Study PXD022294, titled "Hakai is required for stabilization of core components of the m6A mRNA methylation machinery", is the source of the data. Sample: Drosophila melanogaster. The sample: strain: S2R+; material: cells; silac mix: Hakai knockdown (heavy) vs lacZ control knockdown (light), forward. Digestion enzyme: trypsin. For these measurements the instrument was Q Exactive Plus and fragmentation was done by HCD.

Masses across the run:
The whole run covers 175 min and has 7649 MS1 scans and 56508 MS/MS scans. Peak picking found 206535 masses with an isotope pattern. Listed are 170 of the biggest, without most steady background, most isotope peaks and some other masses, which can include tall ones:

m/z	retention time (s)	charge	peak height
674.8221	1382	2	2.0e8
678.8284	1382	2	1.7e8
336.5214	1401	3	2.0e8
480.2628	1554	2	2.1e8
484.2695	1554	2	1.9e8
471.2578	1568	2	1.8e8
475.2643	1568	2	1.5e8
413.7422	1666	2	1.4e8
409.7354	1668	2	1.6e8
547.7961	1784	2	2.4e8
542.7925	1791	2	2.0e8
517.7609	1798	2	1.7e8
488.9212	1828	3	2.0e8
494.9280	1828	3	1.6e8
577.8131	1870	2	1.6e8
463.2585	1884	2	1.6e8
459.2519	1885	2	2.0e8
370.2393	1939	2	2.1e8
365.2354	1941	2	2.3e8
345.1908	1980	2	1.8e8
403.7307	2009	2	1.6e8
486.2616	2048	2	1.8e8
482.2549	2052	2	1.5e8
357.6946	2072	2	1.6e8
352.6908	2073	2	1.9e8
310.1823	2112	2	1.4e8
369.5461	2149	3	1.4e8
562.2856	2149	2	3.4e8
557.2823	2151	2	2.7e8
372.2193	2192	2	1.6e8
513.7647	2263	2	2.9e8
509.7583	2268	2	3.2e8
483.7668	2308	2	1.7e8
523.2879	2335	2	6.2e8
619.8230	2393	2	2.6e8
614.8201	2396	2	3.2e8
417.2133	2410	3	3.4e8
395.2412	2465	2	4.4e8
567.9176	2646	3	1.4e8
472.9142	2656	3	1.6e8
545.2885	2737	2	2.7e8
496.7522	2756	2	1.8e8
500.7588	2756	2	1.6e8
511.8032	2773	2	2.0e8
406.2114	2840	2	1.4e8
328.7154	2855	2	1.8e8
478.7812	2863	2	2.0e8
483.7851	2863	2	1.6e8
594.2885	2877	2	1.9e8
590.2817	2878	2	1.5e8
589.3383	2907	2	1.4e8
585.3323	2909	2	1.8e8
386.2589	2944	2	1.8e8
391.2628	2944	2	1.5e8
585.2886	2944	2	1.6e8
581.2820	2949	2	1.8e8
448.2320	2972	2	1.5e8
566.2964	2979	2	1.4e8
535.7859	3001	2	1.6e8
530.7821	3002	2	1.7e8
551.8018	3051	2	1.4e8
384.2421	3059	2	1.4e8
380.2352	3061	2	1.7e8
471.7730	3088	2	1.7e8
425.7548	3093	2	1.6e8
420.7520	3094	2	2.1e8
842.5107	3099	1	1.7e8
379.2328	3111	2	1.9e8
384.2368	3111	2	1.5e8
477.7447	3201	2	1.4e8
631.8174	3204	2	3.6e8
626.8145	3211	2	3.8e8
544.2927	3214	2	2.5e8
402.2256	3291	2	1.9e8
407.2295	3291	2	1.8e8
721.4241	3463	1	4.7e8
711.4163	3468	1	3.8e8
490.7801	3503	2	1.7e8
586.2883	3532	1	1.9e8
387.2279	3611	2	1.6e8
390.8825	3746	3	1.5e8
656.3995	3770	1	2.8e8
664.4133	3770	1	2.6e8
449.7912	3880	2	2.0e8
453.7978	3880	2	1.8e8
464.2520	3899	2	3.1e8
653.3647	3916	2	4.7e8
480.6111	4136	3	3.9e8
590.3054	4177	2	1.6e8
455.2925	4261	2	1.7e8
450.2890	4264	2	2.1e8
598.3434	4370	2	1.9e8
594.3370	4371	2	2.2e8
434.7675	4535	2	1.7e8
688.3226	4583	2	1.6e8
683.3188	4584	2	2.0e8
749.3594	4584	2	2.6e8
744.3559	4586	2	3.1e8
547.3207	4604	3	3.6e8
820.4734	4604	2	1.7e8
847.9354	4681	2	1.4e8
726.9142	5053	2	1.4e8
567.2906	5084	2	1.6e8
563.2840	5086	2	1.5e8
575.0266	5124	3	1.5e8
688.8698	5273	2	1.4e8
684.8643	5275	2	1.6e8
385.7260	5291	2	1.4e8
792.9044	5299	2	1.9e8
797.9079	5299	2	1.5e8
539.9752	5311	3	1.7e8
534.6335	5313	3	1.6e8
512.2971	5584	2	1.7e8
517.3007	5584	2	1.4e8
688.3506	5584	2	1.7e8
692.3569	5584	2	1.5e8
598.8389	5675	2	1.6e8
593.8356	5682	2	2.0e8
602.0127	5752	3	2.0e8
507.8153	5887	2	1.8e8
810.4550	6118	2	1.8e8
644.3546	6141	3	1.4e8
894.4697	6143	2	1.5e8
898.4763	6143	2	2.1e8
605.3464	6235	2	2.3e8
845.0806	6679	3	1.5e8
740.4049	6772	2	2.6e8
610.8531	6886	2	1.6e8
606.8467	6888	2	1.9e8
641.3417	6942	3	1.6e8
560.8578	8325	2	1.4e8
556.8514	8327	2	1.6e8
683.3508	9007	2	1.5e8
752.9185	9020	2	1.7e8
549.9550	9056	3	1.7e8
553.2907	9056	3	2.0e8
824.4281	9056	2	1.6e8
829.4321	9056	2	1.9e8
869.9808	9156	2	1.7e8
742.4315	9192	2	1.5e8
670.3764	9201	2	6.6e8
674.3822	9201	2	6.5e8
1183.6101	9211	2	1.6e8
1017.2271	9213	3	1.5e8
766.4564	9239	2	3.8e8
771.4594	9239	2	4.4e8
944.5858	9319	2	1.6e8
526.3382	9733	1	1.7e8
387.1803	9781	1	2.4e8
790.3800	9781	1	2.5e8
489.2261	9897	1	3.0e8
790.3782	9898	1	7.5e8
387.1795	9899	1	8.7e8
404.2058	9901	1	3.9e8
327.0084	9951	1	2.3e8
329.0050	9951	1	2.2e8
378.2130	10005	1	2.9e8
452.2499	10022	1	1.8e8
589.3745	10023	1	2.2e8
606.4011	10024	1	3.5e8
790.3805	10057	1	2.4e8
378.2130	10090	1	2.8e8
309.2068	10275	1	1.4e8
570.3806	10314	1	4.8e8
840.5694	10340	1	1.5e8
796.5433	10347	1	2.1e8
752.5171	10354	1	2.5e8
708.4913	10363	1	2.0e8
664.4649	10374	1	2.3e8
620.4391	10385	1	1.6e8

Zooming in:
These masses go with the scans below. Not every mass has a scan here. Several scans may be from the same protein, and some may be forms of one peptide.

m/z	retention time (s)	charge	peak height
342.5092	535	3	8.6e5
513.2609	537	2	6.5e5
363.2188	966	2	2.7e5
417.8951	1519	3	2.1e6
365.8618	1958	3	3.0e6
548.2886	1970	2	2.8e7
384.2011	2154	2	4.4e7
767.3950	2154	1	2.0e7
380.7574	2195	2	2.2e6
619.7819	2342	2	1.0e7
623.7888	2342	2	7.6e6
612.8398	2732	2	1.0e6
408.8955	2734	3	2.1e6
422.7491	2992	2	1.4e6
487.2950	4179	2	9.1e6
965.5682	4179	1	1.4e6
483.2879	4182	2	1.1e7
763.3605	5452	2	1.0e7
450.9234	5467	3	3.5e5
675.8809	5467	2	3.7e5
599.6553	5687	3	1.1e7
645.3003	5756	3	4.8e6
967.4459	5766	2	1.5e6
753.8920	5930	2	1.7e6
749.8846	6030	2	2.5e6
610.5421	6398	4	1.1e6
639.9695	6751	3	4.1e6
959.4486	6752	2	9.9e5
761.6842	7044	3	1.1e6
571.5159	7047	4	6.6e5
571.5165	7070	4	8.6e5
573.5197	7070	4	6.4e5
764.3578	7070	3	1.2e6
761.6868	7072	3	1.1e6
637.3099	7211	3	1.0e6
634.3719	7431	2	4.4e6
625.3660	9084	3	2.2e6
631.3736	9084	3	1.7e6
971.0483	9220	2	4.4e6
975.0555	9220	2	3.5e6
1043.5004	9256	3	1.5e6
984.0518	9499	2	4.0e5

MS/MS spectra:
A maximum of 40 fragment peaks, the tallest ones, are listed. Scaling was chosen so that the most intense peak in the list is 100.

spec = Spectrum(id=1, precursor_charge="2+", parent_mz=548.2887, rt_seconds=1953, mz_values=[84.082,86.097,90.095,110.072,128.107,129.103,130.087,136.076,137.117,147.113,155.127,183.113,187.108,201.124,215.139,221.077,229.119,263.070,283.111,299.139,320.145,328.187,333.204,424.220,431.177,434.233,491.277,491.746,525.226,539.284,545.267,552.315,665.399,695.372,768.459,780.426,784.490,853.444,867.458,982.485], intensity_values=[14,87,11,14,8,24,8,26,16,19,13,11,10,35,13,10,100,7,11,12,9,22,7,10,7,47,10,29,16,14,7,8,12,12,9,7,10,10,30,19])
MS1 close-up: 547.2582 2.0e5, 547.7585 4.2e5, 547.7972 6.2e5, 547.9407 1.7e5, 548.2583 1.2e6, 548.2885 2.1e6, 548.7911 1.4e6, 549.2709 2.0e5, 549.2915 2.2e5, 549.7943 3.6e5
Peak assignments:
y1 +K	147.113
y3 +NY	424.220
y4 +K	552.315
y5 +L	665.399
y5 2+	333.204
y6 +D	780.426
y7 +S	867.458
y7 2+	434.233
y8 +D	982.485
y8 2+	491.746
b2 +LD	229.119
b4 +SD	431.177
y1-H2O	129.103
y1-NH3	130.087
a2	201.124
p-H2O 2+	539.284
imm(K-NH3)	84.082
imm(L/I)	86.097
imm(Y)	136.076
Top hit: LDSDLKNYK, probability 0.99

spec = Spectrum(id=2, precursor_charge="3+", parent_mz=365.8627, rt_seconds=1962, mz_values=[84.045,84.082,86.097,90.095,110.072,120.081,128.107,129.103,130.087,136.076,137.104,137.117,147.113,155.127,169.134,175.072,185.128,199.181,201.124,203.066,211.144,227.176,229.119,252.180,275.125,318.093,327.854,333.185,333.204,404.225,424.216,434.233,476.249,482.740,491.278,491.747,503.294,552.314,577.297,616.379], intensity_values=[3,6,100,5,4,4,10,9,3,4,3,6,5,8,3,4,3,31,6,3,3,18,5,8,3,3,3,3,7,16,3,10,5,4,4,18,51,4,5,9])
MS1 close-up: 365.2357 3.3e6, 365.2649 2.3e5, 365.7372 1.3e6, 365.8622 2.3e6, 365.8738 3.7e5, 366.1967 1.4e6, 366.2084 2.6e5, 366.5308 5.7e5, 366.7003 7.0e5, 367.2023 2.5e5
The same neutral mass as scan 1, at another charge and at about the same time. The peaks in common include scan 1's b2, y1, y3, y4, y5 2+, y7 2+ and y8 2+.
Peak assignments:
y1 +K	147.113
y3 +NY	424.216
y4 +K	552.314
y5 2+ +L	333.204
y7 2+ +SD	434.233
y8 2+ +D	491.747
b2 +LD	229.119
y1-H2O	129.103
y1-NH3	130.087
y8-H2O 2+	482.740
a2	201.124
internal-DS-CO	175.072
internal-DS	203.066
internal-DSD	318.093
imm(K-NH3)	84.082
imm(L/I)	86.097
imm(Y)	136.076
Top hit: LDSDLKNYK, probability 0.99

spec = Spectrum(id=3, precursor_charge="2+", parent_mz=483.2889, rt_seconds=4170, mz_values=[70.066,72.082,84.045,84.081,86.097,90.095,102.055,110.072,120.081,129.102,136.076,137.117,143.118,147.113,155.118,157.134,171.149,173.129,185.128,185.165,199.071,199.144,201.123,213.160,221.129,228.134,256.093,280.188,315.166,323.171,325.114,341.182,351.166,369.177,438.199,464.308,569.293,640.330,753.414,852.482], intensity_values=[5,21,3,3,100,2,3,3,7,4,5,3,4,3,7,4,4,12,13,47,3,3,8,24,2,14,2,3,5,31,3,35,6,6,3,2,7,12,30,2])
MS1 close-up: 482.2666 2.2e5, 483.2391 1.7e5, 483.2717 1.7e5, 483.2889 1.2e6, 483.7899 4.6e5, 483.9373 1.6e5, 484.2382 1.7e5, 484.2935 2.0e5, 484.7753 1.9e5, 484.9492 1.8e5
Peak assignments:
y1 +K	147.113
y5	569.293
y6 +A	640.330
y7 +I	753.414
y8 +V	852.482
b2 +LV	213.160
y1-H2O	129.102
a2	185.165
internal-IA-CO	157.134
internal-IA	185.128
imm(V)	72.082
imm(K-NH3)	84.081
imm(L/I)	86.097
imm(F)	120.081
Top hit: LVIASTSFK, probability 0.99

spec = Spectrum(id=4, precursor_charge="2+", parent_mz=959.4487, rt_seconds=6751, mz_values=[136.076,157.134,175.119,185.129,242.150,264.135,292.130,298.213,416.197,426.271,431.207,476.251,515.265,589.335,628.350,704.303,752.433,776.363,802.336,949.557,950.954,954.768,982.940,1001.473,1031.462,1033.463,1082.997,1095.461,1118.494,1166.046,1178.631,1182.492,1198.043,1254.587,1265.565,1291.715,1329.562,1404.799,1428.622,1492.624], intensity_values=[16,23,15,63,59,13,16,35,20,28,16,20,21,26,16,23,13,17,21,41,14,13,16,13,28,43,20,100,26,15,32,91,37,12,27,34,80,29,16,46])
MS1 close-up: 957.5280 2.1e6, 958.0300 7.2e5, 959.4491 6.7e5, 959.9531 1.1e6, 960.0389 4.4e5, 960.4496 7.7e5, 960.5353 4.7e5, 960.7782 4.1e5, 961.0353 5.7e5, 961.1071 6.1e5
Peak assignments:
y3 +M(ox)HK	431.207
y6 +SAD	704.303
y9 +PYM	1095.461
y10 +S	1182.492
y11 +F	1329.562
y12 +Y	1492.624
b2 +AL	185.129
b3 +I	298.213
b4 +Q	426.271
b5 +Y	589.335
y9-CH4SO	1031.462
y10-CH4SO	1118.494
y11-CH4SO	1265.565
y12-CH4SO	1428.622
y13-NH3 2+	802.336
a2	157.134
internal-IQ	242.150
internal-QY-CO	264.135
internal-QY	292.130
imm(Y)	136.076
Top hit: ALIQYFSPYMSADM(ox)HK, probability 0.99

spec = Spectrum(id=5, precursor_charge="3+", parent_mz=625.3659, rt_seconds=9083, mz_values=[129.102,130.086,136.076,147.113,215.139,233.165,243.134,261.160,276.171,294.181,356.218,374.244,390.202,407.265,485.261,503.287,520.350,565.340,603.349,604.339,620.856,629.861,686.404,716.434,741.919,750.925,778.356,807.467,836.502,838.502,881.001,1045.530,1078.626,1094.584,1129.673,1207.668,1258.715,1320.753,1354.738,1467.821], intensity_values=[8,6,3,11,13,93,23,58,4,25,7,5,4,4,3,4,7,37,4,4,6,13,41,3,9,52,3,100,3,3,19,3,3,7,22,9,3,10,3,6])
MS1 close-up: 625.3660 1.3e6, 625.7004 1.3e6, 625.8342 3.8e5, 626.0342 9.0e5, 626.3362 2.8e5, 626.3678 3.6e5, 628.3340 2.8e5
Peak assignments:
y1 +K	147.113
y2 +F	294.181
y3 +I	407.265
y4 +I	520.350
y9	1129.673
y9 2+	565.340
y10 +E	1258.715
y10 2+	629.861
y11 2+ +L	686.404
y12 2+ +E	750.925
y13 2+ +L	807.467
y14 2+ +F	881.001
b2 +LF	261.160
b3 +L	374.244
b4 +E	503.287
b11	1354.738
b12 +I	1467.821
y1-H2O	129.102
y1-NH3	130.086
y2-H2O	276.171
y10-H2O 2+	620.856
y12-H2O 2+	741.919
a2	233.165
internal-LE-CO	215.139
internal-LE	243.134
internal-LEL	356.218
internal-FLE	390.202
internal-LELE	485.261
Top hit: LFLELEPQLRDIIFK, probability 0.99

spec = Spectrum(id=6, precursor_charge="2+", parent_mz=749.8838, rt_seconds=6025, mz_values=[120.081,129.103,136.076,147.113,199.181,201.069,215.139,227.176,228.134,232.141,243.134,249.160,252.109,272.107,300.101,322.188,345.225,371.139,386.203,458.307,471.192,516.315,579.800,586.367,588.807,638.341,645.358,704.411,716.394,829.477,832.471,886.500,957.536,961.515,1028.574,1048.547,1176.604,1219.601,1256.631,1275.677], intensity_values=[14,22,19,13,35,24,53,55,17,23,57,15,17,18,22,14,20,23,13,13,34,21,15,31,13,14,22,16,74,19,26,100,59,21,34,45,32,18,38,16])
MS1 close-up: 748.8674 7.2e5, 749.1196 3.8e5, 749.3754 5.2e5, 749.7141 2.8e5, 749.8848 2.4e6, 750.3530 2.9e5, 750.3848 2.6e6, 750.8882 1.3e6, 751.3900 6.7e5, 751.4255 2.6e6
Peak assignments:
y1 +K	147.113
y4 +LQQ	516.315
y5 +E	645.358
y6 +A	716.394
y7 +L	829.477
y8 +G	886.500
y9 +A	957.536
y10 +A	1028.574
y11 +C(nem)	1256.631
b2 +LE	243.134
b3 +C(nem)	471.192
y1-H2O	129.103
y3-NH3	386.203
a2	215.139
internal-C(nem)A-CO	272.107
internal-C(nem)A	300.101
internal-C(nem)AA	371.139
Top hit: LEC(nem)AAGLAELQQK, probability 0.99

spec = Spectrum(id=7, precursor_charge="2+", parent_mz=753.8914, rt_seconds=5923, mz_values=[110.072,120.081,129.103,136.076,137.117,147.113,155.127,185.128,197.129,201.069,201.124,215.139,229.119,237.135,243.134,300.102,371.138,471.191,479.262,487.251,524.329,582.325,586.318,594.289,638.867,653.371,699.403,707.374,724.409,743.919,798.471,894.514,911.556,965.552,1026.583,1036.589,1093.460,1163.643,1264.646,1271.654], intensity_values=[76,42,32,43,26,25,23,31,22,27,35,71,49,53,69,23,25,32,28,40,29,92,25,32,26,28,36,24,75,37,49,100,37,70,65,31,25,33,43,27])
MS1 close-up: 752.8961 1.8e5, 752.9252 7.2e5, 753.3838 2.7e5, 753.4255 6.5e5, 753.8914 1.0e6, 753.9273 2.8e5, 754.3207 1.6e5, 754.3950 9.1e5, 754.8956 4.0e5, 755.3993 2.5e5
Compared with scan 6, this peptide measures about 8.02 Da heavier. Shared peaks include that scan's b2 and b3. Shifted by that mass: scan 6's y1 to 155.127, y4 to 524.329, y5 to 653.371, y6 to 724.409, y8 to 894.514.
Peak assignments:
y1 +K(+8)	155.127
y4 +LQQ	524.329
y5 +E	653.371
y6 +A	724.409
y8 +GL	894.514
y9 +A	965.552
y10 +A	1036.589
y11 +C(nem)	1264.646
b2 +LE	243.134
b3 +C(nem)	471.191
y1-H2O	137.117
a2	215.139
internal-C(nem)AA	371.138
Top hit: LEC(nem)AAGLAELQQK(+8), probability 0.99

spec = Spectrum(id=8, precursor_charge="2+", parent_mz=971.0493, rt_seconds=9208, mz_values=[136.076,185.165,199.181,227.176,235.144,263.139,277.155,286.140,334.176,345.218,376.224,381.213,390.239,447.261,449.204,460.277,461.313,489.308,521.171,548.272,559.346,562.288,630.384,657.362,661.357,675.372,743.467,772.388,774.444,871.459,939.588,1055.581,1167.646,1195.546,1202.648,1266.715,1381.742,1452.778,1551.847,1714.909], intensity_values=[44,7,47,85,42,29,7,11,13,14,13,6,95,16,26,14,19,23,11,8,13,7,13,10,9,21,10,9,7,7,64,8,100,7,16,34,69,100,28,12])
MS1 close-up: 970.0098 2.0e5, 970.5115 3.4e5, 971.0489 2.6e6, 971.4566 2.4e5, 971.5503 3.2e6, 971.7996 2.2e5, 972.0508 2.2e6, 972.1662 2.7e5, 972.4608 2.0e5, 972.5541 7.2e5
Peak assignments:
y4	460.277
y5 +V	559.346
y6 +A	630.384
y7 +L	743.467
y9 +PV	939.588
y10 +C(nem)	1167.646
y11 +V	1266.715
y12 +D	1381.742
y13 +A	1452.778
y14 +V	1551.847
y15 +Y	1714.909
b2 +LI	227.176
b3 +Y	390.239
b4 +V	489.308
b6 +AD	675.372
b7 +V	774.444
b6-H2O	657.362
a2	199.181
a4	461.313
internal-YV-CO	235.144
internal-YV	263.139
internal-IY	277.155
internal-VAD	286.140
internal-YVA	334.176
internal-IYV	376.224
internal-IYVA	447.261
internal-YVAD	449.204
imm(Y)	136.076
Top hit: LIYVADVC(nem)PVLAVEALK, probability 0.99

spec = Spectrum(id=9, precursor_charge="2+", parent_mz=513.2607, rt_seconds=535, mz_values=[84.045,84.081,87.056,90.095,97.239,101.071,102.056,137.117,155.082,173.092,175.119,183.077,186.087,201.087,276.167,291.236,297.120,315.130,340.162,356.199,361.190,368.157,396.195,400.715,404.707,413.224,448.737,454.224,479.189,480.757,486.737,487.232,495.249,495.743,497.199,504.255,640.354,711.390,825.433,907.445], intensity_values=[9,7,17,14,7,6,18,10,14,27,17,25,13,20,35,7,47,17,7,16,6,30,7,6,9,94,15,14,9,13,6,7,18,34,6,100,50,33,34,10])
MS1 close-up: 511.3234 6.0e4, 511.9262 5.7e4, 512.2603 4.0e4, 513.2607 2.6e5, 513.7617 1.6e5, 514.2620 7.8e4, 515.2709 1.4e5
Peak assignments:
y1 +R	175.119
y2 +T	276.167
y3 +H	413.224
y5 +QV	640.354
y6 +A	711.390
y6 2+	356.199
y7 +N	825.433
y8 2+ +A	448.737
b2 +EA	201.087
b3 +N	315.130
y7-NH3 2+	404.707
b2-H2O	183.077
b3-H2O	297.120
b4-H2O	368.157
b5-NH3	497.199
a1	102.056
a2	173.092
p-H2O 2+	504.255
internal-AN	186.087
imm(E-H2O)	84.045
imm(N)	87.056
imm(Q)	101.071
Top hit: EANAQVHTR, probability 0.99

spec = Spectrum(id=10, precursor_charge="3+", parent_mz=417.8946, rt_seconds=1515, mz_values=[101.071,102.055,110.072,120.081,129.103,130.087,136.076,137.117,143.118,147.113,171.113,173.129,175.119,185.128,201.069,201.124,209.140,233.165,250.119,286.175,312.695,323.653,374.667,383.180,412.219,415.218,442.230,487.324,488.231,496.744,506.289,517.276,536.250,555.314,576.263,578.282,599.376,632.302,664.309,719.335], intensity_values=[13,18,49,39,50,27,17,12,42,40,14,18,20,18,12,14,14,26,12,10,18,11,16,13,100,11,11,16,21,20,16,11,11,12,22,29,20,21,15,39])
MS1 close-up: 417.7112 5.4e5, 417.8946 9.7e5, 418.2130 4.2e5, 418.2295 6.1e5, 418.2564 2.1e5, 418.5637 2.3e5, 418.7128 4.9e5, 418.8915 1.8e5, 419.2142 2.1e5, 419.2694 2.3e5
Peak assignments:
y1 +K	147.113
y4 +LVQ	487.324
y5 2+ +H	312.695
b4	442.230
b7 2+ +ADH	383.180
y1-H2O	129.103
y1-NH3	130.087
b7-NH3 2+	374.667
p-NH3 3+	412.219
imm(Q)	101.071
imm(H)	110.072
Top hit: KDTPADHLVQK, probability 0.75; alternatively another sequence or form, probability 0.25

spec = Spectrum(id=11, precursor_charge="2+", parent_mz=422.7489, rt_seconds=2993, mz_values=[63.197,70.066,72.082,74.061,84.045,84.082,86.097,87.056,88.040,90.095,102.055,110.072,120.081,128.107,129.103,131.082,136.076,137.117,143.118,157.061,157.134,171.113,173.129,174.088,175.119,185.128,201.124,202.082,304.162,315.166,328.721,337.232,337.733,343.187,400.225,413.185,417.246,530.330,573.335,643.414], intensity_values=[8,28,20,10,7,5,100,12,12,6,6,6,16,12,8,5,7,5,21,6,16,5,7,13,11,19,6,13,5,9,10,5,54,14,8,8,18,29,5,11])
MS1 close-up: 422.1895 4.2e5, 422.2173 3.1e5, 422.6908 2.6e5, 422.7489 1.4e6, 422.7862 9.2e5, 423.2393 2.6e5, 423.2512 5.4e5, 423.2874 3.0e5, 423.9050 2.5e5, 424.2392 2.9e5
Peak assignments:
y1 +R	175.119
y2 +E	304.162
y3 +I	417.246
y4 +L	530.330
y5 +L	643.414
b2 +NS	202.082
b3 +L	315.166
a1	87.056
a2	174.088
internal-SL-CO	173.129
internal-SL	201.124
imm(E-H2O)	84.045
imm(L/I)	86.097
imm(E)	102.055
Top hit: NSLLIER, probability 0.98

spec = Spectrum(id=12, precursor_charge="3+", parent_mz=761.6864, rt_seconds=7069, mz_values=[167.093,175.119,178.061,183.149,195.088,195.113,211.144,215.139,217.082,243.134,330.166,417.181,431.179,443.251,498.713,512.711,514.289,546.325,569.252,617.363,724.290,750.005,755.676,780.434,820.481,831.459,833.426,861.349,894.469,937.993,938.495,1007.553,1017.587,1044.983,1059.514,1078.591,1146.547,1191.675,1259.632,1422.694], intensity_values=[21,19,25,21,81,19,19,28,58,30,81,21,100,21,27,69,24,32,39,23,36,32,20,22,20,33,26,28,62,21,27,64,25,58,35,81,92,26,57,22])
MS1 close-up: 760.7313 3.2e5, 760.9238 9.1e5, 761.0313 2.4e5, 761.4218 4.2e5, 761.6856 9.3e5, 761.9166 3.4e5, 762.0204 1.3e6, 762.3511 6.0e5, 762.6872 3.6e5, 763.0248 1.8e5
Peak assignments:
y5	546.325
y8 +GDL	831.459
y9 +C(nem)	1059.514
y10 +S	1146.547
y11 +L	1259.632
y12 +Y	1422.694
y18 2+	1044.983
b2 +GH	195.088
b7	724.290
b8 +H	861.349
b8 2+	431.179
b9 2+ +Y	512.711
b10 2+ +L	569.252
a2	167.093
p-H2O 3+	755.676
internal-LT	215.139
Top hit: GHDDLADHYLSC(nem)GDLTNALK, probability 0.90
Probably mixed in: SELLALNYASLAQK (2+), giving b2 217.082, b3 330.166, b4 443.251, b5 514.289, y6 617.363, y8 894.469, y9 1007.553, y10 1078.591, y11 1191.675

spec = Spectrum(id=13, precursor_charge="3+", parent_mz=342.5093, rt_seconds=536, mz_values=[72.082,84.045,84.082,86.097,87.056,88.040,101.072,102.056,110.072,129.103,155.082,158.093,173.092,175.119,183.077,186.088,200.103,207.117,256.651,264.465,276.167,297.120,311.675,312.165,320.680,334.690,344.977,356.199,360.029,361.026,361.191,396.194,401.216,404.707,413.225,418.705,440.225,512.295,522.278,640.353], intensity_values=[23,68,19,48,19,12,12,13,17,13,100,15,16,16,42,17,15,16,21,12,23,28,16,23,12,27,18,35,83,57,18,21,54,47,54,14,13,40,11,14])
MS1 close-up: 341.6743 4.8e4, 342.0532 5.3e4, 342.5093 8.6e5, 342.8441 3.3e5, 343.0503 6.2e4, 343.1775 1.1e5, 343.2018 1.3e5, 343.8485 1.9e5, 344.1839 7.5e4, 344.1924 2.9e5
Same neutral mass as scan 9, in a different charge state and at about the same time. The peaks in common include that scan's y1, y2, y3, y5 and y6 2+.
Peak assignments:
y1 +R	175.119
y2 +T	276.167
y3 +H	413.225
y3 2+	207.117
y4 +V	512.295
y4 2+	256.651
y5 +Q	640.353
y5 2+	320.680
y6 2+ +A	356.199
y1-NH3	158.093
y5-H2O 2+	311.675
y5-NH3 2+	312.165
y7-NH3 2+	404.707
y8-NH3 2+	440.225
b2-H2O	183.077
b3-H2O	297.120
a1	102.056
a2	173.092
internal-AN	186.088
internal-AQ	200.103
imm(V)	72.082
imm(E-H2O)	84.045
imm(N)	87.056
imm(Q)	101.072
imm(H)	110.072
Top hit: EANAQVHTR, probability 0.99

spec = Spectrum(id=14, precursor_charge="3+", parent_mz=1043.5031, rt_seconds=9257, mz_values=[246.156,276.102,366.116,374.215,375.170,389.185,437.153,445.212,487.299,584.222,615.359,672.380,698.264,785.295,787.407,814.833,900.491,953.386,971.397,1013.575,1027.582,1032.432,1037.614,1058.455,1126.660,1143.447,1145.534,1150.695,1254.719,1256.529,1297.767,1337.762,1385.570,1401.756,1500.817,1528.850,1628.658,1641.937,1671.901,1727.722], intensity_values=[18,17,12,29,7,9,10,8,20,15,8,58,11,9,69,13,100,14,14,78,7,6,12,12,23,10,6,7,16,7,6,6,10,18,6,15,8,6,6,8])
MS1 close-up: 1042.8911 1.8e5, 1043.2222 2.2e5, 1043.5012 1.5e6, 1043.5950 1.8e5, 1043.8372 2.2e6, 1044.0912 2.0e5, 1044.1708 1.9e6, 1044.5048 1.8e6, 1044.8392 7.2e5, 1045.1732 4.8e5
Peak assignments:
y2 +AR	246.156
y3 +Q	374.215
y4 +I	487.299
y5 +Q	615.359
y6 +G	672.380
y7 +D	787.407
y8 +L	900.491
y9 +I	1013.575
y10 +L	1126.660
y11 +Q	1254.719
y12 +M(ox)	1401.756
y13 +V	1500.817
b3 +M(diox)AM	366.116
b4 +A	437.153
b5 +F	584.222
b6 +N	698.264
b7 +S	785.295
b9 +SV	971.397
b11 +GD	1143.447
b12 +L	1256.529
b13 +E	1385.570
b15 +NE	1628.658
b16 +V	1727.722
y12-CH4SO	1337.762
b9-H2O	953.386
internal-M(ox)Q	276.102
internal-VM(ox)Q	375.170
internal-M(ox)QL	389.185
Top hit: M(diox)AMAFNSSVGDLENEVM(ox)QLILDGQIQAR, probability 0.75; alternatively MAM(diox)AFNSSVGDLENEVM(ox)QLILDGQIQAR, probability 0.15
Positional isomers that this scan does not fully resolve.

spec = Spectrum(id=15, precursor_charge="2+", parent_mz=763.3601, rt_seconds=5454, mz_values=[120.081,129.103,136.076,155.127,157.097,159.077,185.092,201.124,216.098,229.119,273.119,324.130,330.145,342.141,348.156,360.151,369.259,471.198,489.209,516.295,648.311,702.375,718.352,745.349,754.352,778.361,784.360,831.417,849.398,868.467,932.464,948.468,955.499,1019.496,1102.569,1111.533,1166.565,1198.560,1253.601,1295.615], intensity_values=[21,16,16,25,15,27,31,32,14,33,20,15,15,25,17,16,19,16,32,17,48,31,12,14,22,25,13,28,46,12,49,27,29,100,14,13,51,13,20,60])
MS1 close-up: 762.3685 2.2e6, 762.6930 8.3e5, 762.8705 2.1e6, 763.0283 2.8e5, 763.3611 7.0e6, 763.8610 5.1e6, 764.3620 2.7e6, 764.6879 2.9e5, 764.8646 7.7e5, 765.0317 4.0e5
Peak assignments: no ion series assigned
Top hit: unidentified

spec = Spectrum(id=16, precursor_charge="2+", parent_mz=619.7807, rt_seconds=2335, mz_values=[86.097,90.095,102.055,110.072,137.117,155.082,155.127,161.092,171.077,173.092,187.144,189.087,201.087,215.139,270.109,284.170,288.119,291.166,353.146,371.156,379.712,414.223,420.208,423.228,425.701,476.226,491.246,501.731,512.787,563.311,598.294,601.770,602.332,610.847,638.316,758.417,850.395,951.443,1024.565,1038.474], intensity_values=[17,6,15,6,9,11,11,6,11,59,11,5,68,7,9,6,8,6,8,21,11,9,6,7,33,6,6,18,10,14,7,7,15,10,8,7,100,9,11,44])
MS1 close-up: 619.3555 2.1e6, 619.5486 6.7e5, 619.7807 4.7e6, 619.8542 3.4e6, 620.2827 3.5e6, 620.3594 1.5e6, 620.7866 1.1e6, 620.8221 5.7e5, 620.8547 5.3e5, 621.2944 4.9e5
Peak assignments:
y3 +GSK	291.166
y4 +E	420.208
y5 +A	491.246
y6 +F	638.316
y8 +PD	850.395
y8 2+	425.701
y9 +T	951.443
y9 2+	476.226
y10 +S	1038.474
b2 +AE	201.087
b3 +S	288.119
b3-H2O	270.109
b4-H2O	371.156
a2	173.092
internal-ST-CO	161.092
internal-ST-H2O	171.077
internal-ST	189.087
imm(E)	102.055
Top hit: AESTPDFAEGSK, probability 0.99

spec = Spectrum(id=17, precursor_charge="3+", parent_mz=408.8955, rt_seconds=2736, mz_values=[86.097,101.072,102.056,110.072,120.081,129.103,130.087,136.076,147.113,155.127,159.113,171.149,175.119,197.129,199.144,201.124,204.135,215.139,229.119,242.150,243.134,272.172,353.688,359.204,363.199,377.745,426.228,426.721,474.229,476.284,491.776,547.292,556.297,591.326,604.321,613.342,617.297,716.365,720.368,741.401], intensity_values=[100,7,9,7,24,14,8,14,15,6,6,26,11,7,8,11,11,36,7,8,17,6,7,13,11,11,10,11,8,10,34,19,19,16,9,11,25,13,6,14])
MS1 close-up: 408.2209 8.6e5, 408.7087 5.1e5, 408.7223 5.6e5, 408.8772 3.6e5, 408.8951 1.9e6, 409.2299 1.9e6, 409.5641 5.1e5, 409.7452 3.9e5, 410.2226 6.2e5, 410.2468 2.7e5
Peak assignments:
y1 +R	175.119
y3 +TS	363.199
y4 +L	476.284
y5 +H	613.342
y6 +Q	741.401
y8 2+ +LQ	491.776
y9 2+ +E	556.297
b2 +LE	243.134
y7-H2O 2+	426.228
y7-NH3 2+	426.721
y9-H2O 2+	547.292
a2	215.139
internal-LQ	242.150
imm(L/I)	86.097
imm(Q)	101.072
imm(E)	102.056
imm(H)	110.072
Top hit: LELQQHLTSR, probability 0.99

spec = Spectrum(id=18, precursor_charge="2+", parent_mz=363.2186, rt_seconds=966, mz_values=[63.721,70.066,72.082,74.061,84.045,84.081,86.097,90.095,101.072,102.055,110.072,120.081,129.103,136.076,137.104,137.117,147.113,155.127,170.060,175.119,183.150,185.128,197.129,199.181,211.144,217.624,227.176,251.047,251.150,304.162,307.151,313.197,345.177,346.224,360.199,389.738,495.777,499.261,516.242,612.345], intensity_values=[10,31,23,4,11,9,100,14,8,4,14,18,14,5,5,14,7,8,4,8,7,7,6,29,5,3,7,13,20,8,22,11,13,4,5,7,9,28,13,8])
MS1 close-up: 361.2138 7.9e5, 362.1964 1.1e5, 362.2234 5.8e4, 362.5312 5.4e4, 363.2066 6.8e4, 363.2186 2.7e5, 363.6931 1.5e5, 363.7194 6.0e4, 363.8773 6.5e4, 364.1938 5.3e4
Peak assignments:
y1 +K(+8)	155.127
y3 +TG	313.197
y5 +AD	499.261
y6 +I	612.345
b2 +II	227.176
y1-H2O	137.117
a2	199.181
imm(T)	74.061
imm(L/I)	86.097
Top hit: IIADTGK(+8), probability 0.65; alternatively another sequence or form, probability 0.35

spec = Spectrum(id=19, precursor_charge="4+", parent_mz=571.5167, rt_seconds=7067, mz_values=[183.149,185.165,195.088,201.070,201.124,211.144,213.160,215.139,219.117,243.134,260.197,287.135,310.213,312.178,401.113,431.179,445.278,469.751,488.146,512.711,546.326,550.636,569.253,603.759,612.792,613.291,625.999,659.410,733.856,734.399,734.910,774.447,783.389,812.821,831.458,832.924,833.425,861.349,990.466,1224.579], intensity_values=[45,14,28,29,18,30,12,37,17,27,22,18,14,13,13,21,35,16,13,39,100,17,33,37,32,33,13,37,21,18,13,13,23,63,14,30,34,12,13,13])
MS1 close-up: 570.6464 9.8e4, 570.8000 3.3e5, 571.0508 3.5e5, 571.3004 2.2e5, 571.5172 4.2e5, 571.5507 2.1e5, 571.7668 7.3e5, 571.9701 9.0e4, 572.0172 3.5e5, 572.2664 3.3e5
The same neutral mass as scan 12, at another charge and at about the same time. The peaks in common include that scan's b2, b8, b8 2+, b9 2+, b10 2+, y5 and y8.
Peak assignments:
y2 +LK	260.197
y4 +NA	445.278
y5 +T	546.326
y6 +L	659.410
y8 +GD	831.458
b2 +GH	195.088
b8	861.349
b8 2+	431.179
b9 2+ +Y	512.711
b10 2+ +L	569.253
b14 2+	812.821
b11-H2O 2+	603.759
internal-LS	201.124
internal-LT	215.139
internal-TNA	287.135
internal-C(nem)GD	401.113
internal-SC(nem)GD	488.146
Top hit: GHDDLADHYLSC(nem)GDLTNALK, probability 0.99

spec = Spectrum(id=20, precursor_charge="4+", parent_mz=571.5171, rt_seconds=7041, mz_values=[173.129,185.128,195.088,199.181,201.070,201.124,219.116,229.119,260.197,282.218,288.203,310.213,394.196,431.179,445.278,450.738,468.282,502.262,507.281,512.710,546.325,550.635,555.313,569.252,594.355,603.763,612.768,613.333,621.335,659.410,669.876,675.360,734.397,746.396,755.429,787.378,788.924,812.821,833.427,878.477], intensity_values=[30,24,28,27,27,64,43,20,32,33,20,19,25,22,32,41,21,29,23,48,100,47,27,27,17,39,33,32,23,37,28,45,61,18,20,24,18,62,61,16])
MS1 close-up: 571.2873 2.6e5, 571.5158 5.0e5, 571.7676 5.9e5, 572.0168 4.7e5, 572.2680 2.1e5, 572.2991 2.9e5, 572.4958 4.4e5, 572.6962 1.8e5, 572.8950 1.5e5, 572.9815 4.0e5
Same precursor as scan 19 and at about the same time. Shared peaks include that scan's b8 2+, b9 2+, b10 2+, b14 2+, y2, y4, y5 and y6.
Peak assignments:
y2 +LK	260.197
y4 +NA	445.278
y5 +T	546.325
y6 +L	659.410
b2 +GH	195.088
b8 2+	431.179
b9 2+ +Y	512.710
b10 2+ +L	569.252
b11 2+ +S	612.768
b14 2+ +C(nem)GD	812.821
b11-H2O 2+	603.763
Top hit: GHDDLADHYLSC(nem)GDLTNALK, probability 0.90

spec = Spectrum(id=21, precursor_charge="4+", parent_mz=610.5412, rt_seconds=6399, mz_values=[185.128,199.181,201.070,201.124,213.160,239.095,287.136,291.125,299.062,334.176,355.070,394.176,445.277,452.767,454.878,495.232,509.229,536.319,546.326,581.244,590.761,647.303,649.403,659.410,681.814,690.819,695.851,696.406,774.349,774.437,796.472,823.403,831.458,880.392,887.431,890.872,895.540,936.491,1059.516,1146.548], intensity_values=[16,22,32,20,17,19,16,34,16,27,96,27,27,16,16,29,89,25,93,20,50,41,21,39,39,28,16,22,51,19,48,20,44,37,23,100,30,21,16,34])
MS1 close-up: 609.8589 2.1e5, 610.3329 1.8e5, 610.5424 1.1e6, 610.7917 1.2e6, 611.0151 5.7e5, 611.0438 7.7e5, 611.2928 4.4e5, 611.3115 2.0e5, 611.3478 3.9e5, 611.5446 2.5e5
Compared with scan 20, this peptide measures about 156.10 Da heavier. Recurring here: that scan's y4, y5 and y6. Shifted by that mass, divided by the ion's charge: that scan's b8 2+ to 509.229 (b9 2+ here), b9 2+ to 590.761 (b10 2+ here), b10 2+ to 647.303 (b11 2+ here), b11 2+ to 690.819 (b12 2+ here), b14 2+ to 890.872 (b15 2+ here).
Peak assignments:
y4	445.277
y5 +T	546.326
y6 +L	659.410
y7 +D	774.437
y8 +G	831.458
y9 +C(nem)	1059.516
y10 +S	1146.548
b5	581.244
b5 2+	291.125
b8 +LAD	880.392
b9 2+ +H	509.229
b10 2+ +Y	590.761
b10 3+	394.176
b11 2+ +L	647.303
b12 2+ +S	690.819
b15 2+ +C(nem)GD	890.872
b12-H2O 2+	681.814
internal-LA	185.128
internal-LS	201.124
internal-TNA	287.136
Top hit: RGHDDLADHYLSC(nem)GDLTNALK, probability 0.99

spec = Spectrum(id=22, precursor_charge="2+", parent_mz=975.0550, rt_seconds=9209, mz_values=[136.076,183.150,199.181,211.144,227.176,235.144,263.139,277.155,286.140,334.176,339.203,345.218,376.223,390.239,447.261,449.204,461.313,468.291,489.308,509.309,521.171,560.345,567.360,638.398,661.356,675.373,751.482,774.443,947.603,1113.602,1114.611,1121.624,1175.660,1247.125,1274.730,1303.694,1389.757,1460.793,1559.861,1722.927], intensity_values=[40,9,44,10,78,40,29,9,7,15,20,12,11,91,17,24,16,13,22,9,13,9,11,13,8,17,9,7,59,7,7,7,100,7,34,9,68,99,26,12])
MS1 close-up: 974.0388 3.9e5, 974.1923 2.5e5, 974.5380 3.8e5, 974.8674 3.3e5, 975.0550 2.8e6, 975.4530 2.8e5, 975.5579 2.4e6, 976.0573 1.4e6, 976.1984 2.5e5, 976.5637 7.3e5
Against scan 8, the neutral mass is about 8.01 Da heavier. The peaks in common include scan 8's b2, b3, b4, b6 and b7. Moved by the same mass: that scan's y4 to 468.291, y5 to 567.360, y6 to 638.398, y7 to 751.482, y9 to 947.603.
Peak assignments:
y4	468.291
y5 +V	567.360
y6 +A	638.398
y7 +L	751.482
y9 +PV	947.603
y10 +C(nem)	1175.660
y11 +V	1274.730
y12 +D	1389.757
y13 +A	1460.793
y14 +V	1559.861
y15 +Y	1722.927
b2 +LI	227.176
b3 +Y	390.239
b4 +V	489.308
b5 +A	560.345
b6 +D	675.373
b7 +V	774.443
a2	199.181
a4	461.313
internal-YV-CO	235.144
internal-YV	263.139
internal-IY	277.155
internal-VAD	286.140
internal-YVA	334.176
internal-IYV	376.223
internal-IYVA	447.261
internal-YVAD	449.204
imm(Y)	136.076
Top hit: LIYVADVC(nem)PVLAVEALK(+8), probability 0.99

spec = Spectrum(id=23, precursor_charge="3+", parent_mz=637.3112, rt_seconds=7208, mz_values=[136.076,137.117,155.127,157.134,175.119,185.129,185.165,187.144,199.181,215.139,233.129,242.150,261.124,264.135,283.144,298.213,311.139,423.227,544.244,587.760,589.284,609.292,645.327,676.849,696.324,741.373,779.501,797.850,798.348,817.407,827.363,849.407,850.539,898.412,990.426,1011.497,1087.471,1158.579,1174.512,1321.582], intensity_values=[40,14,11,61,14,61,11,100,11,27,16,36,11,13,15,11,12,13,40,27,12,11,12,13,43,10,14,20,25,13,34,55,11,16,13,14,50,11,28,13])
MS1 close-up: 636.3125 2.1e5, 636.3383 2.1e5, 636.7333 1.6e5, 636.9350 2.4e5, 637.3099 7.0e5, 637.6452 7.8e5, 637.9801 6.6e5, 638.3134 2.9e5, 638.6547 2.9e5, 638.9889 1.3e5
Relative to scan 4, this peptide measures about 7.97 Da lighter. The peaks in common include scan 4's b2 and b3. Shifted by that mass: scan 4's y3 to 423.227, y6 to 696.324, y9 to 1087.471, y10 to 1174.512, y11 to 1321.582.
Peak assignments:
y1 +K(+8)	155.127
y3 +MH	423.227
y5 +AD	609.292
y6 +S	696.324
y7 +M	827.363
y8 +Y	990.426
y9 +P	1087.471
y9 2+	544.244
y10 +S	1174.512
y10 2+	587.760
y11 +F	1321.582
b2 +AL	185.129
b3 +I	298.213
y1-H2O	137.117
y13-H2O 2+	797.850
y13-NH3 2+	798.348
a2	157.134
internal-PY-CO	233.129
internal-IQ	242.150
internal-PY	261.124
internal-YF-CO	283.144
internal-YF	311.139
imm(Y)	136.076
Top hit: ALIQYFSPYMSADMHK(+8), probability 0.99

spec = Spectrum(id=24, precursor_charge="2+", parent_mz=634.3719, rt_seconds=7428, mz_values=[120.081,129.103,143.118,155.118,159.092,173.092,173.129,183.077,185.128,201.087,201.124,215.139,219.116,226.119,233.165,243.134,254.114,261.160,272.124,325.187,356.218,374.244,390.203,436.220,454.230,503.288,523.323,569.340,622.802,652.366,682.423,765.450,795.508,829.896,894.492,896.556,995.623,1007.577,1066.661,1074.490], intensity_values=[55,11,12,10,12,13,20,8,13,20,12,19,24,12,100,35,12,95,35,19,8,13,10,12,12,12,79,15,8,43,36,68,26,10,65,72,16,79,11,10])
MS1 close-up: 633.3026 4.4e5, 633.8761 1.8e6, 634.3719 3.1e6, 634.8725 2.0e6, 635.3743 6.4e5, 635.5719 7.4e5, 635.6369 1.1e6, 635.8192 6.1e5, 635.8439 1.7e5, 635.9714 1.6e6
Compared with scan 5, this peptide measures about 606.35 Da lighter. Shared peaks include that scan's b2, b3 and b4. Shifted by that mass: that scan's y9 to 523.323 (y4 here), y10 to 652.366 (y5 here).
Peak assignments:
y1 +R(+10)	185.128
y4 +PQL	523.323
y5 +E	652.366
y6 +L	765.450
y7 +E	894.492
y8 +L	1007.577
b2 +LF	261.160
b3 +L	374.244
b4 +E	503.288
a2	233.165
internal-LE-CO	215.139
internal-PQ	226.119
internal-LE	243.134
internal-LEL	356.218
internal-FLE	390.203
imm(F)	120.081
Top hit: LFLELEPQLR(+10), probability 0.99

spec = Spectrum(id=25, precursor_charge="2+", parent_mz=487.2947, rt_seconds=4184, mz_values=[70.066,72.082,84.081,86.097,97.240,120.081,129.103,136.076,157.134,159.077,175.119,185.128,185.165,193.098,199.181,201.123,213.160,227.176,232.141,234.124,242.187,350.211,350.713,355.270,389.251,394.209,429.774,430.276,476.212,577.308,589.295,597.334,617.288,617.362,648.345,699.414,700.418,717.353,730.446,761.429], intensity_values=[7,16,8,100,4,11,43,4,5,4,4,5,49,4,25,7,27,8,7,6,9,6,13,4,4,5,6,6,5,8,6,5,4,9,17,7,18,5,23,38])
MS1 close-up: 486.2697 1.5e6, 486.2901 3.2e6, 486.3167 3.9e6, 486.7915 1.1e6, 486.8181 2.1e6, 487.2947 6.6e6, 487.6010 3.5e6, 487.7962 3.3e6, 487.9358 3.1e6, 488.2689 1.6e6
Peak assignments:
y5	577.308
y6 +A	648.345
y7 +I	761.429
b2 +LV	213.160
a2	185.165
internal-IA-CO	157.134
internal-AS	159.077
internal-IA	185.128
imm(V)	72.082
imm(L/I)	86.097
imm(F)	120.081
Top hit: LVIASTSFK(+8), probability 0.40; alternatively another sequence or form, probability 0.60

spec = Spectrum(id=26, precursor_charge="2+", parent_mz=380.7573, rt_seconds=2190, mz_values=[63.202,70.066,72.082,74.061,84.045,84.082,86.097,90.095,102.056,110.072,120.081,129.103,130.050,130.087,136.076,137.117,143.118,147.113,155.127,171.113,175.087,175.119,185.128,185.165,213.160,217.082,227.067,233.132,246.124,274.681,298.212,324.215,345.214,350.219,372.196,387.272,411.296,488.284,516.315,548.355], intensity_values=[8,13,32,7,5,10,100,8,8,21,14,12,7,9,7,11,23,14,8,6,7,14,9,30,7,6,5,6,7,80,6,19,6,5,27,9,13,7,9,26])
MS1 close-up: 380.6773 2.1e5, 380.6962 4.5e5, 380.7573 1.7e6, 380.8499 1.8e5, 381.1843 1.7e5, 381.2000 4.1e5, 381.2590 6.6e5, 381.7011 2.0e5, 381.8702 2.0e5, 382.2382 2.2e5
Peak assignments: no ion series assigned
Top hit: no peptide assigned

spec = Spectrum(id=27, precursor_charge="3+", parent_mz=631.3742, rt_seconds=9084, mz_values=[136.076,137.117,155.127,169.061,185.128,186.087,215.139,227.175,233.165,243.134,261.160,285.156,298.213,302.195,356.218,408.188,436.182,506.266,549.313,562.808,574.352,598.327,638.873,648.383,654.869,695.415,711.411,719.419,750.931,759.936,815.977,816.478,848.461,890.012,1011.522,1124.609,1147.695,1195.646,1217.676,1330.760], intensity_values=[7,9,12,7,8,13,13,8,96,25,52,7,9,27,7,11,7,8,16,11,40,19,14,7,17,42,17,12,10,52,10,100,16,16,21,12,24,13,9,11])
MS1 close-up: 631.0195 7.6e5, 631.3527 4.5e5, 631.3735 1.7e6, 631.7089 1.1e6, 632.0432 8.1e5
Against scan 5, this peptide measures about 18.02 Da heavier. The peaks in common include scan 5's b2. Shifted by that mass, divided by the ion's charge: that scan's y9 to 1147.695, y9 2+ to 574.352, y10 2+ to 638.873, y11 2+ to 695.415, y12 2+ to 759.936.
Peak assignments:
y1 +K(+8)	155.127
y2 +F	302.195
y9	1147.695
y9 2+	574.352
y10 2+ +E	638.873
y11 2+ +L	695.415
y12 2+ +E	759.936
y13 2+ +L	816.478
y14 2+ +F	890.012
b2 +LF	261.160
y1-H2O	137.117
y12-H2O 2+	750.931
a2	233.165
internal-LE-CO	215.139
internal-II	227.175
internal-LE	243.134
internal-LEL	356.218
Top hit: LFLELEPQLR(+10)DIIFK(+8), probability 0.99

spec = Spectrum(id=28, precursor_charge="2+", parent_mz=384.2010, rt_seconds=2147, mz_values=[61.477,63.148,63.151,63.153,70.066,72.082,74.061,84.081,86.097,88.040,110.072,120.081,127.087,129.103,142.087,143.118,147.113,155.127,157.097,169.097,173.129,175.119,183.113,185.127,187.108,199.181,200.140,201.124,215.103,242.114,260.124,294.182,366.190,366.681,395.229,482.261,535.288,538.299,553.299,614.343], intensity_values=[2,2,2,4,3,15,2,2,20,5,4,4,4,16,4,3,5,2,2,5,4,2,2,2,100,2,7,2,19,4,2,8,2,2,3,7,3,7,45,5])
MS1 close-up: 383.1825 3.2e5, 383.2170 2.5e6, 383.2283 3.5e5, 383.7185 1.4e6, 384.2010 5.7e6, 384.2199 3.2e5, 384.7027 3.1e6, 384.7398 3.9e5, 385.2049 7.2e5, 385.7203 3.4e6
Peak assignments:
y1 +K	147.113
y2 +F	294.182
y3 +T	395.229
y4 +S	482.261
y5 +A	553.299
b2 +DV	215.103
y1-H2O	129.103
y5-H2O	535.288
a1	88.040
a2	187.108
internal-AST-H2O	242.114
internal-AST	260.124
imm(V)	72.082
imm(T)	74.061
imm(K-NH3)	84.081
imm(F)	120.081
Top hit: DVASTFK, probability 0.90

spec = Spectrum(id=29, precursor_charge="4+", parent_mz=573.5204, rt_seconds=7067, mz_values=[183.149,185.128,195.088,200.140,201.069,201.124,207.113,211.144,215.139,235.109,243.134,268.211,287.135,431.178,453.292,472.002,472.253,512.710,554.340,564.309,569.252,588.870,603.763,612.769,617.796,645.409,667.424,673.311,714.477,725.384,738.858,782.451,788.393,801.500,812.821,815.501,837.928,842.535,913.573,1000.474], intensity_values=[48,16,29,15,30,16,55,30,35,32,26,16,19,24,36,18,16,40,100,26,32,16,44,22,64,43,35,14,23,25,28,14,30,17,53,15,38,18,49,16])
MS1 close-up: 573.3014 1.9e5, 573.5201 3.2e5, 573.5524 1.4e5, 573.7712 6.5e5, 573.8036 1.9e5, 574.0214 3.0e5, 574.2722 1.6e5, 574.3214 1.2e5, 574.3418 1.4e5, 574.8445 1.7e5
Against scan 20, the neutral mass is about 8.01 Da heavier. The peaks in common include that scan's b2, b8 2+, b9 2+, b10 2+, b11 2+ and b14 2+. Shifted by that mass: that scan's y2 to 268.211, y4 to 453.292, y5 to 554.340, y6 to 667.424.
Peak assignments:
y2 +LK(+8)	268.211
y4 +NA	453.292
y5 +T	554.340
y6 +L	667.424
y7 +D	782.451
b2 +GH	195.088
b8 2+	431.178
b9 2+ +Y	512.710
b10 2+ +L	569.252
b11 2+ +S	612.769
b14 2+ +C(nem)GD	812.821
b11-H2O 2+	603.763
internal-TNA	287.135
Top hit: GHDDLADHYLSC(nem)GDLTNALK(+8), probability 0.99

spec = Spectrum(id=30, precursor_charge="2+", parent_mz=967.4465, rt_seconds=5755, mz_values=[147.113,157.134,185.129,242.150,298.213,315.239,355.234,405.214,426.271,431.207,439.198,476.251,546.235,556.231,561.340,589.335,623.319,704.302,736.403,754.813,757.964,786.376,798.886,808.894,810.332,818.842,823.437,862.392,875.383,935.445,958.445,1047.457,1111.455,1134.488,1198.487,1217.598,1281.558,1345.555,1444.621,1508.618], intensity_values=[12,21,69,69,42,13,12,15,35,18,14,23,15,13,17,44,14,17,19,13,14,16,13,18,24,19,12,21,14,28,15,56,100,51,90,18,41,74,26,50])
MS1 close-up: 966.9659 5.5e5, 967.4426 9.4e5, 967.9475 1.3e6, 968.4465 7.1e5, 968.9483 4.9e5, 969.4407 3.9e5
Against scan 4, the neutral mass is about 16.00 Da heavier. The peaks in common include that scan's b2, b3, b4, b5, y3 and y6. Moved by the same mass: that scan's y9 to 1111.455, y10 to 1198.487, y11 to 1345.555, y12 to 1508.618.
Peak assignments:
y1 +K	147.113
y3 +M(ox)H	431.207
y4 +D	546.235
y6 +SA	704.302
y9 +PYM(ox)	1111.455
y9 2+	556.231
y10 +S	1198.487
y11 +F	1345.555
y12 +Y	1508.618
y12 2+	754.813
y13 2+ +Q	818.842
y14 2+ +I	875.383
b2 +AL	185.129
b3 +I	298.213
b4 +Q	426.271
b5 +Y	589.335
b6 +F	736.403
b7 +S	823.437
y9-CH4SO	1047.457
y10-CH4SO	1134.488
y11-CH4SO	1281.558
y12-CH4SO	1444.621
y13-NH3 2+	810.332
a2	157.134
a5	561.340
p-CH4SO 2+	935.445
p-H2O 2+	958.445
internal-IQ	242.150
internal-LIQ	355.234
internal-IQY	405.214
internal-QYF	439.198
Top hit: ALIQYFSPYM(ox)SADM(ox)HK, probability 0.99

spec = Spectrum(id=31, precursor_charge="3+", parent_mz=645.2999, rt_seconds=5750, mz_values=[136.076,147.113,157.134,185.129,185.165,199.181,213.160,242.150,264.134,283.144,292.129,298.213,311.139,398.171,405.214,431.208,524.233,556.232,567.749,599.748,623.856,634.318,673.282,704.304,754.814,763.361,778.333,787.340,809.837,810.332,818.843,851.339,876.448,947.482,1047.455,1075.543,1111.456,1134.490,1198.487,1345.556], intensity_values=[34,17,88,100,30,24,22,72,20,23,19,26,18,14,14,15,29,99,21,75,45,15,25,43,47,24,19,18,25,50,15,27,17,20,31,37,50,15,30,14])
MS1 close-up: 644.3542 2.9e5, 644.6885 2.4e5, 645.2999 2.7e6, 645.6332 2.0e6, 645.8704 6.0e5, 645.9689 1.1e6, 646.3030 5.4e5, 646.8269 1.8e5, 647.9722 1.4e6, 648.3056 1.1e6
The same neutral mass as scan 30, at another charge and at about the same time. The peaks in common include that scan's y3, y6, y9, y9 2+, y10, y11, y12 2+ and y13 2+.
Peak assignments:
y1 +K	147.113
y3 +M(ox)H	431.208
y6 +SAD	704.304
y7 +M(ox)	851.339
y9 +PY	1111.456
y9 2+	556.232
y10 +S	1198.487
y10 2+	599.748
y11 +F	1345.556
y11 2+	673.282
y12 2+ +Y	754.814
y13 2+ +Q	818.843
b2 +AL	185.129
b3 +I	298.213
y7-CH4SO	787.340
y9-CH4SO	1047.455
y9-CH4SO 2+	524.233
y10-CH4SO	1134.490
y10-CH4SO 2+	567.749
y13-H2O 2+	809.837
y13-NH3 2+	810.332
a2	157.134
internal-IQ	242.150
internal-QY-CO	264.134
internal-YF-CO	283.144
internal-QY	292.129
internal-YF	311.139
internal-YFS	398.171
internal-IQY	405.214
imm(Y)	136.076
Top hit: ALIQYFSPYM(ox)SADM(ox)HK, probability 0.99

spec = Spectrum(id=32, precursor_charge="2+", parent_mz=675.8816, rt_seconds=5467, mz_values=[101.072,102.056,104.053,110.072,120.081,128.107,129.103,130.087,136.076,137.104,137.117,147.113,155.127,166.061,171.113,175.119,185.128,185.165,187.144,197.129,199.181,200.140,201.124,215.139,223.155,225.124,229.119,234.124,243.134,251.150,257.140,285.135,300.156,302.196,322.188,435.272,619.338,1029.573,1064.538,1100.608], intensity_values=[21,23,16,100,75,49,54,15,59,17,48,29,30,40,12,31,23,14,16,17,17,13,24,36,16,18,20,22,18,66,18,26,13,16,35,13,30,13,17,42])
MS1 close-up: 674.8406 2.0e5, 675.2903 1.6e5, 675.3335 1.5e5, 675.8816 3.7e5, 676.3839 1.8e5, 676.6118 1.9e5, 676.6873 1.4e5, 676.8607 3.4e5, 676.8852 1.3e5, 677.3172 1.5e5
Peak assignments:
y1 +K(+8)	155.127
y2 +F	302.196
y9	1029.573
y10 +A	1100.608
y11 2+ +H	619.338
b2 +IH	251.150
b3 +A	322.188
b4 +L	435.272
y1-H2O	137.117
a2	223.155
imm(E)	102.056
imm(H)	110.072
imm(F)	120.081
Top hit: IHALEATIAEFK(+8), probability 0.99

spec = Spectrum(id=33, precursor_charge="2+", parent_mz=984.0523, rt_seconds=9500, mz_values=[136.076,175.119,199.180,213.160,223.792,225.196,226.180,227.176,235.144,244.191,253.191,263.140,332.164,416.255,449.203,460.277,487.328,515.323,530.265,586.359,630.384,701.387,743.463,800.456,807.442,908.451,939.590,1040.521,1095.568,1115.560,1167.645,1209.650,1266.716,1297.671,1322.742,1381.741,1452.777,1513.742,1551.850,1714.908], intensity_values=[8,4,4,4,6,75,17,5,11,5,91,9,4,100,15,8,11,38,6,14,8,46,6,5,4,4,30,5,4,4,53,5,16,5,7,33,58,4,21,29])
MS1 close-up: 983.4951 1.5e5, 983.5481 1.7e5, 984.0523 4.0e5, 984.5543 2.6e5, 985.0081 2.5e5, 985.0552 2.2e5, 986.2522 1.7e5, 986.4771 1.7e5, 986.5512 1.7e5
Relative to scan 8, the neutral mass is about 26.01 Da heavier. Shared peaks include that scan's y7, y9, y10, y11, y12, y13, y14 and y15. Moved by the same mass: scan 8's b3 to 416.255, b4 to 515.323, b6 to 701.387, b7 to 800.456.
Peak assignments:
y4	460.277
y6 +AV	630.384
y7 +L	743.463
y9 +PV	939.590
y10 +C(nem)	1167.645
y11 +V	1266.716
y12 +D	1381.741
y13 +A	1452.777
y14 +V	1551.850
y15 +Y	1714.908
b2 +(+26)-LI	253.191
b3 +Y	416.255
b4 +V	515.323
b5 +A	586.359
b6 +D	701.387
b7 +V	800.456
a2	225.196
a4	487.328
internal-VL	213.160
internal-YV-CO	235.144
internal-YV	263.140
internal-YVAD	449.203
imm(Y)	136.076
Top hit: (+26)-LIYVADVC(nem)PVLAVEALK, probability 0.90

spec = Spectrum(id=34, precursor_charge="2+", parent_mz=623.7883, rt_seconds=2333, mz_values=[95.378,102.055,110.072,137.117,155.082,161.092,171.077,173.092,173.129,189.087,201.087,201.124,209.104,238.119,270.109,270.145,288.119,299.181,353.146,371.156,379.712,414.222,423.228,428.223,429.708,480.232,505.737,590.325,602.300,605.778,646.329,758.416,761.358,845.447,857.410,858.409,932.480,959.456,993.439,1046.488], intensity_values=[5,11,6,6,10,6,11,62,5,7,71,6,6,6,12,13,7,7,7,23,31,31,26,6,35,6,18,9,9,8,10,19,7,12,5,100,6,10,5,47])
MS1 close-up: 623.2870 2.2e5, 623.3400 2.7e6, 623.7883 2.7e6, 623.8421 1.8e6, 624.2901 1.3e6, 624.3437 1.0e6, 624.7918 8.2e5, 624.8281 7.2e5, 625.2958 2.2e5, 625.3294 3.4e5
Relative to scan 16, the neutral mass is about 8.02 Da heavier. Recurring here: that scan's b2 and b3. Shifted by that mass, divided by the ion's charge: that scan's y3 to 299.181, y4 to 428.223, y6 to 646.329, y8 to 858.409, y8 2+ to 429.708.
Peak assignments:
y3 +GSK(+8)	299.181
y4 +E	428.223
y6 +FA	646.329
y7 +D	761.358
y8 +P	858.409
y8 2+	429.708
y9 +T	959.456
y9 2+	480.232
y10 +S	1046.488
b2 +AE	201.087
b3 +S	288.119
y1-H2O	137.117
b3-H2O	270.109
b4-H2O	371.156
a2	173.092
internal-ST-CO	161.092
internal-ST-H2O	171.077
internal-ST	189.087
imm(E)	102.055
Top hit: AESTPDFAEGSK(+8), probability 0.99

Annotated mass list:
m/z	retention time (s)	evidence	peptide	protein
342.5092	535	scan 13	EANAQVHTR	CSN1b
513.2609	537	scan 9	EANAQVHTR	CSN1b
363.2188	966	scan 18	IIADTGK(+8) (uncertain)	CG17486, if the peptide is right
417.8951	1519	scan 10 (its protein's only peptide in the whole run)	KDTPADHLVQK (uncertain)	raskol, if the peptide is right (rests on one peptide)
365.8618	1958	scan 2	LDSDLKNYK	CSN1b
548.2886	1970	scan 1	LDSDLKNYK	CSN1b
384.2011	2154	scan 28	DVASTFK	Fim
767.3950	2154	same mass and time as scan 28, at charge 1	DVASTFK	Fim
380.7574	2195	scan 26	unknown	-
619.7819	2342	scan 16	AESTPDFAEGSK	CSN1b
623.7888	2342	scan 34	AESTPDFAEGSK(+8)	CSN1b
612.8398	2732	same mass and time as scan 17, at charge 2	LELQQHLTSR	CG17486
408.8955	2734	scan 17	LELQQHLTSR	CG17486
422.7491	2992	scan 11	NSLLIER	CG17486
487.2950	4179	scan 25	LVIASTSFK(+8) (only a guess)	CSN1b, if the peptide is right
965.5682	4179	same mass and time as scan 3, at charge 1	LVIASTSFK	CSN1b
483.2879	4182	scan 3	LVIASTSFK	CSN1b
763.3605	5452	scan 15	unknown	-
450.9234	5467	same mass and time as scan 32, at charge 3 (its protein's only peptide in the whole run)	IHALEATIAEFK(+8)	Uncharacterized protein, isoform C (A8JQY2) (rests on one peptide)
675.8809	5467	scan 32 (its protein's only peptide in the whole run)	IHALEATIAEFK(+8)	Uncharacterized protein, isoform C (A8JQY2) (rests on one peptide)
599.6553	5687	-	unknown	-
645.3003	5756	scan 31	ALIQYFSPYM(ox)SADM(ox)HK	CSN1b
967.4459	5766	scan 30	ALIQYFSPYM(ox)SADM(ox)HK	CSN1b
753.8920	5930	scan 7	LEC(nem)AAGLAELQQK(+8)	CSN1b
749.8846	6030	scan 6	LEC(nem)AAGLAELQQK	CSN1b
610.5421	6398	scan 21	RGHDDLADHYLSC(nem)GDLTNALK	CSN1b
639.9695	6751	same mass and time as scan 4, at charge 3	ALIQYFSPYMSADM(ox)HK	CSN1b
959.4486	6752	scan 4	ALIQYFSPYMSADM(ox)HK	CSN1b
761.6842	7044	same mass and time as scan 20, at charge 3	GHDDLADHYLSC(nem)GDLTNALK	CSN1b
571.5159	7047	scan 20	GHDDLADHYLSC(nem)GDLTNALK	CSN1b
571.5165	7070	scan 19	GHDDLADHYLSC(nem)GDLTNALK	CSN1b
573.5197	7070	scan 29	GHDDLADHYLSC(nem)GDLTNALK(+8)	CSN1b
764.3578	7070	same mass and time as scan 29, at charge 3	GHDDLADHYLSC(nem)GDLTNALK(+8)	CSN1b
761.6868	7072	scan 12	GHDDLADHYLSC(nem)GDLTNALK	CSN1b
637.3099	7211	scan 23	ALIQYFSPYMSADMHK(+8)	CSN1b
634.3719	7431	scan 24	LFLELEPQLR(+10)	CSN1b
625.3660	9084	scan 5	LFLELEPQLRDIIFK	CSN1b
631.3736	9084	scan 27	LFLELEPQLR(+10)DIIFK(+8)	CSN1b
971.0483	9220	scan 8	LIYVADVC(nem)PVLAVEALK	CSN1b
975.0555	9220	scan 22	LIYVADVC(nem)PVLAVEALK(+8)	CSN1b
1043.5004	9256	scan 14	M(diox)AMAFNSSVGDLENEVM(ox)QLILDGQIQAR (site uncertain)	CSN1b
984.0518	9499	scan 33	(+26)-LIYVADVC(nem)PVLAVEALK	CSN1b

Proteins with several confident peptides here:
- Scans 1, 2, 3, 4, 5, 6, 7, 8, 9, 12, 13, 14, 16, 19, 20, 21, 22, 23, 24, 27, 29, 30, 31, 33 and 34: 12 peptides of COP9 signalosome complex subunit 1b (CSN1b, Q9VVU5). These scans cover residues 61-77, 177-185, 195-215, 257-290, 338-361 and 402-445 of its 525 residues. Scan 25 may belong here too.
- Scans 11 and 17: 2 peptides of Asparagine synthetase domain-containing protein CG17486 (CG17486, Q5LJP9). These scans cover residues 141-147 and 381-390 of its 564 residues. Scan 18 may belong here too.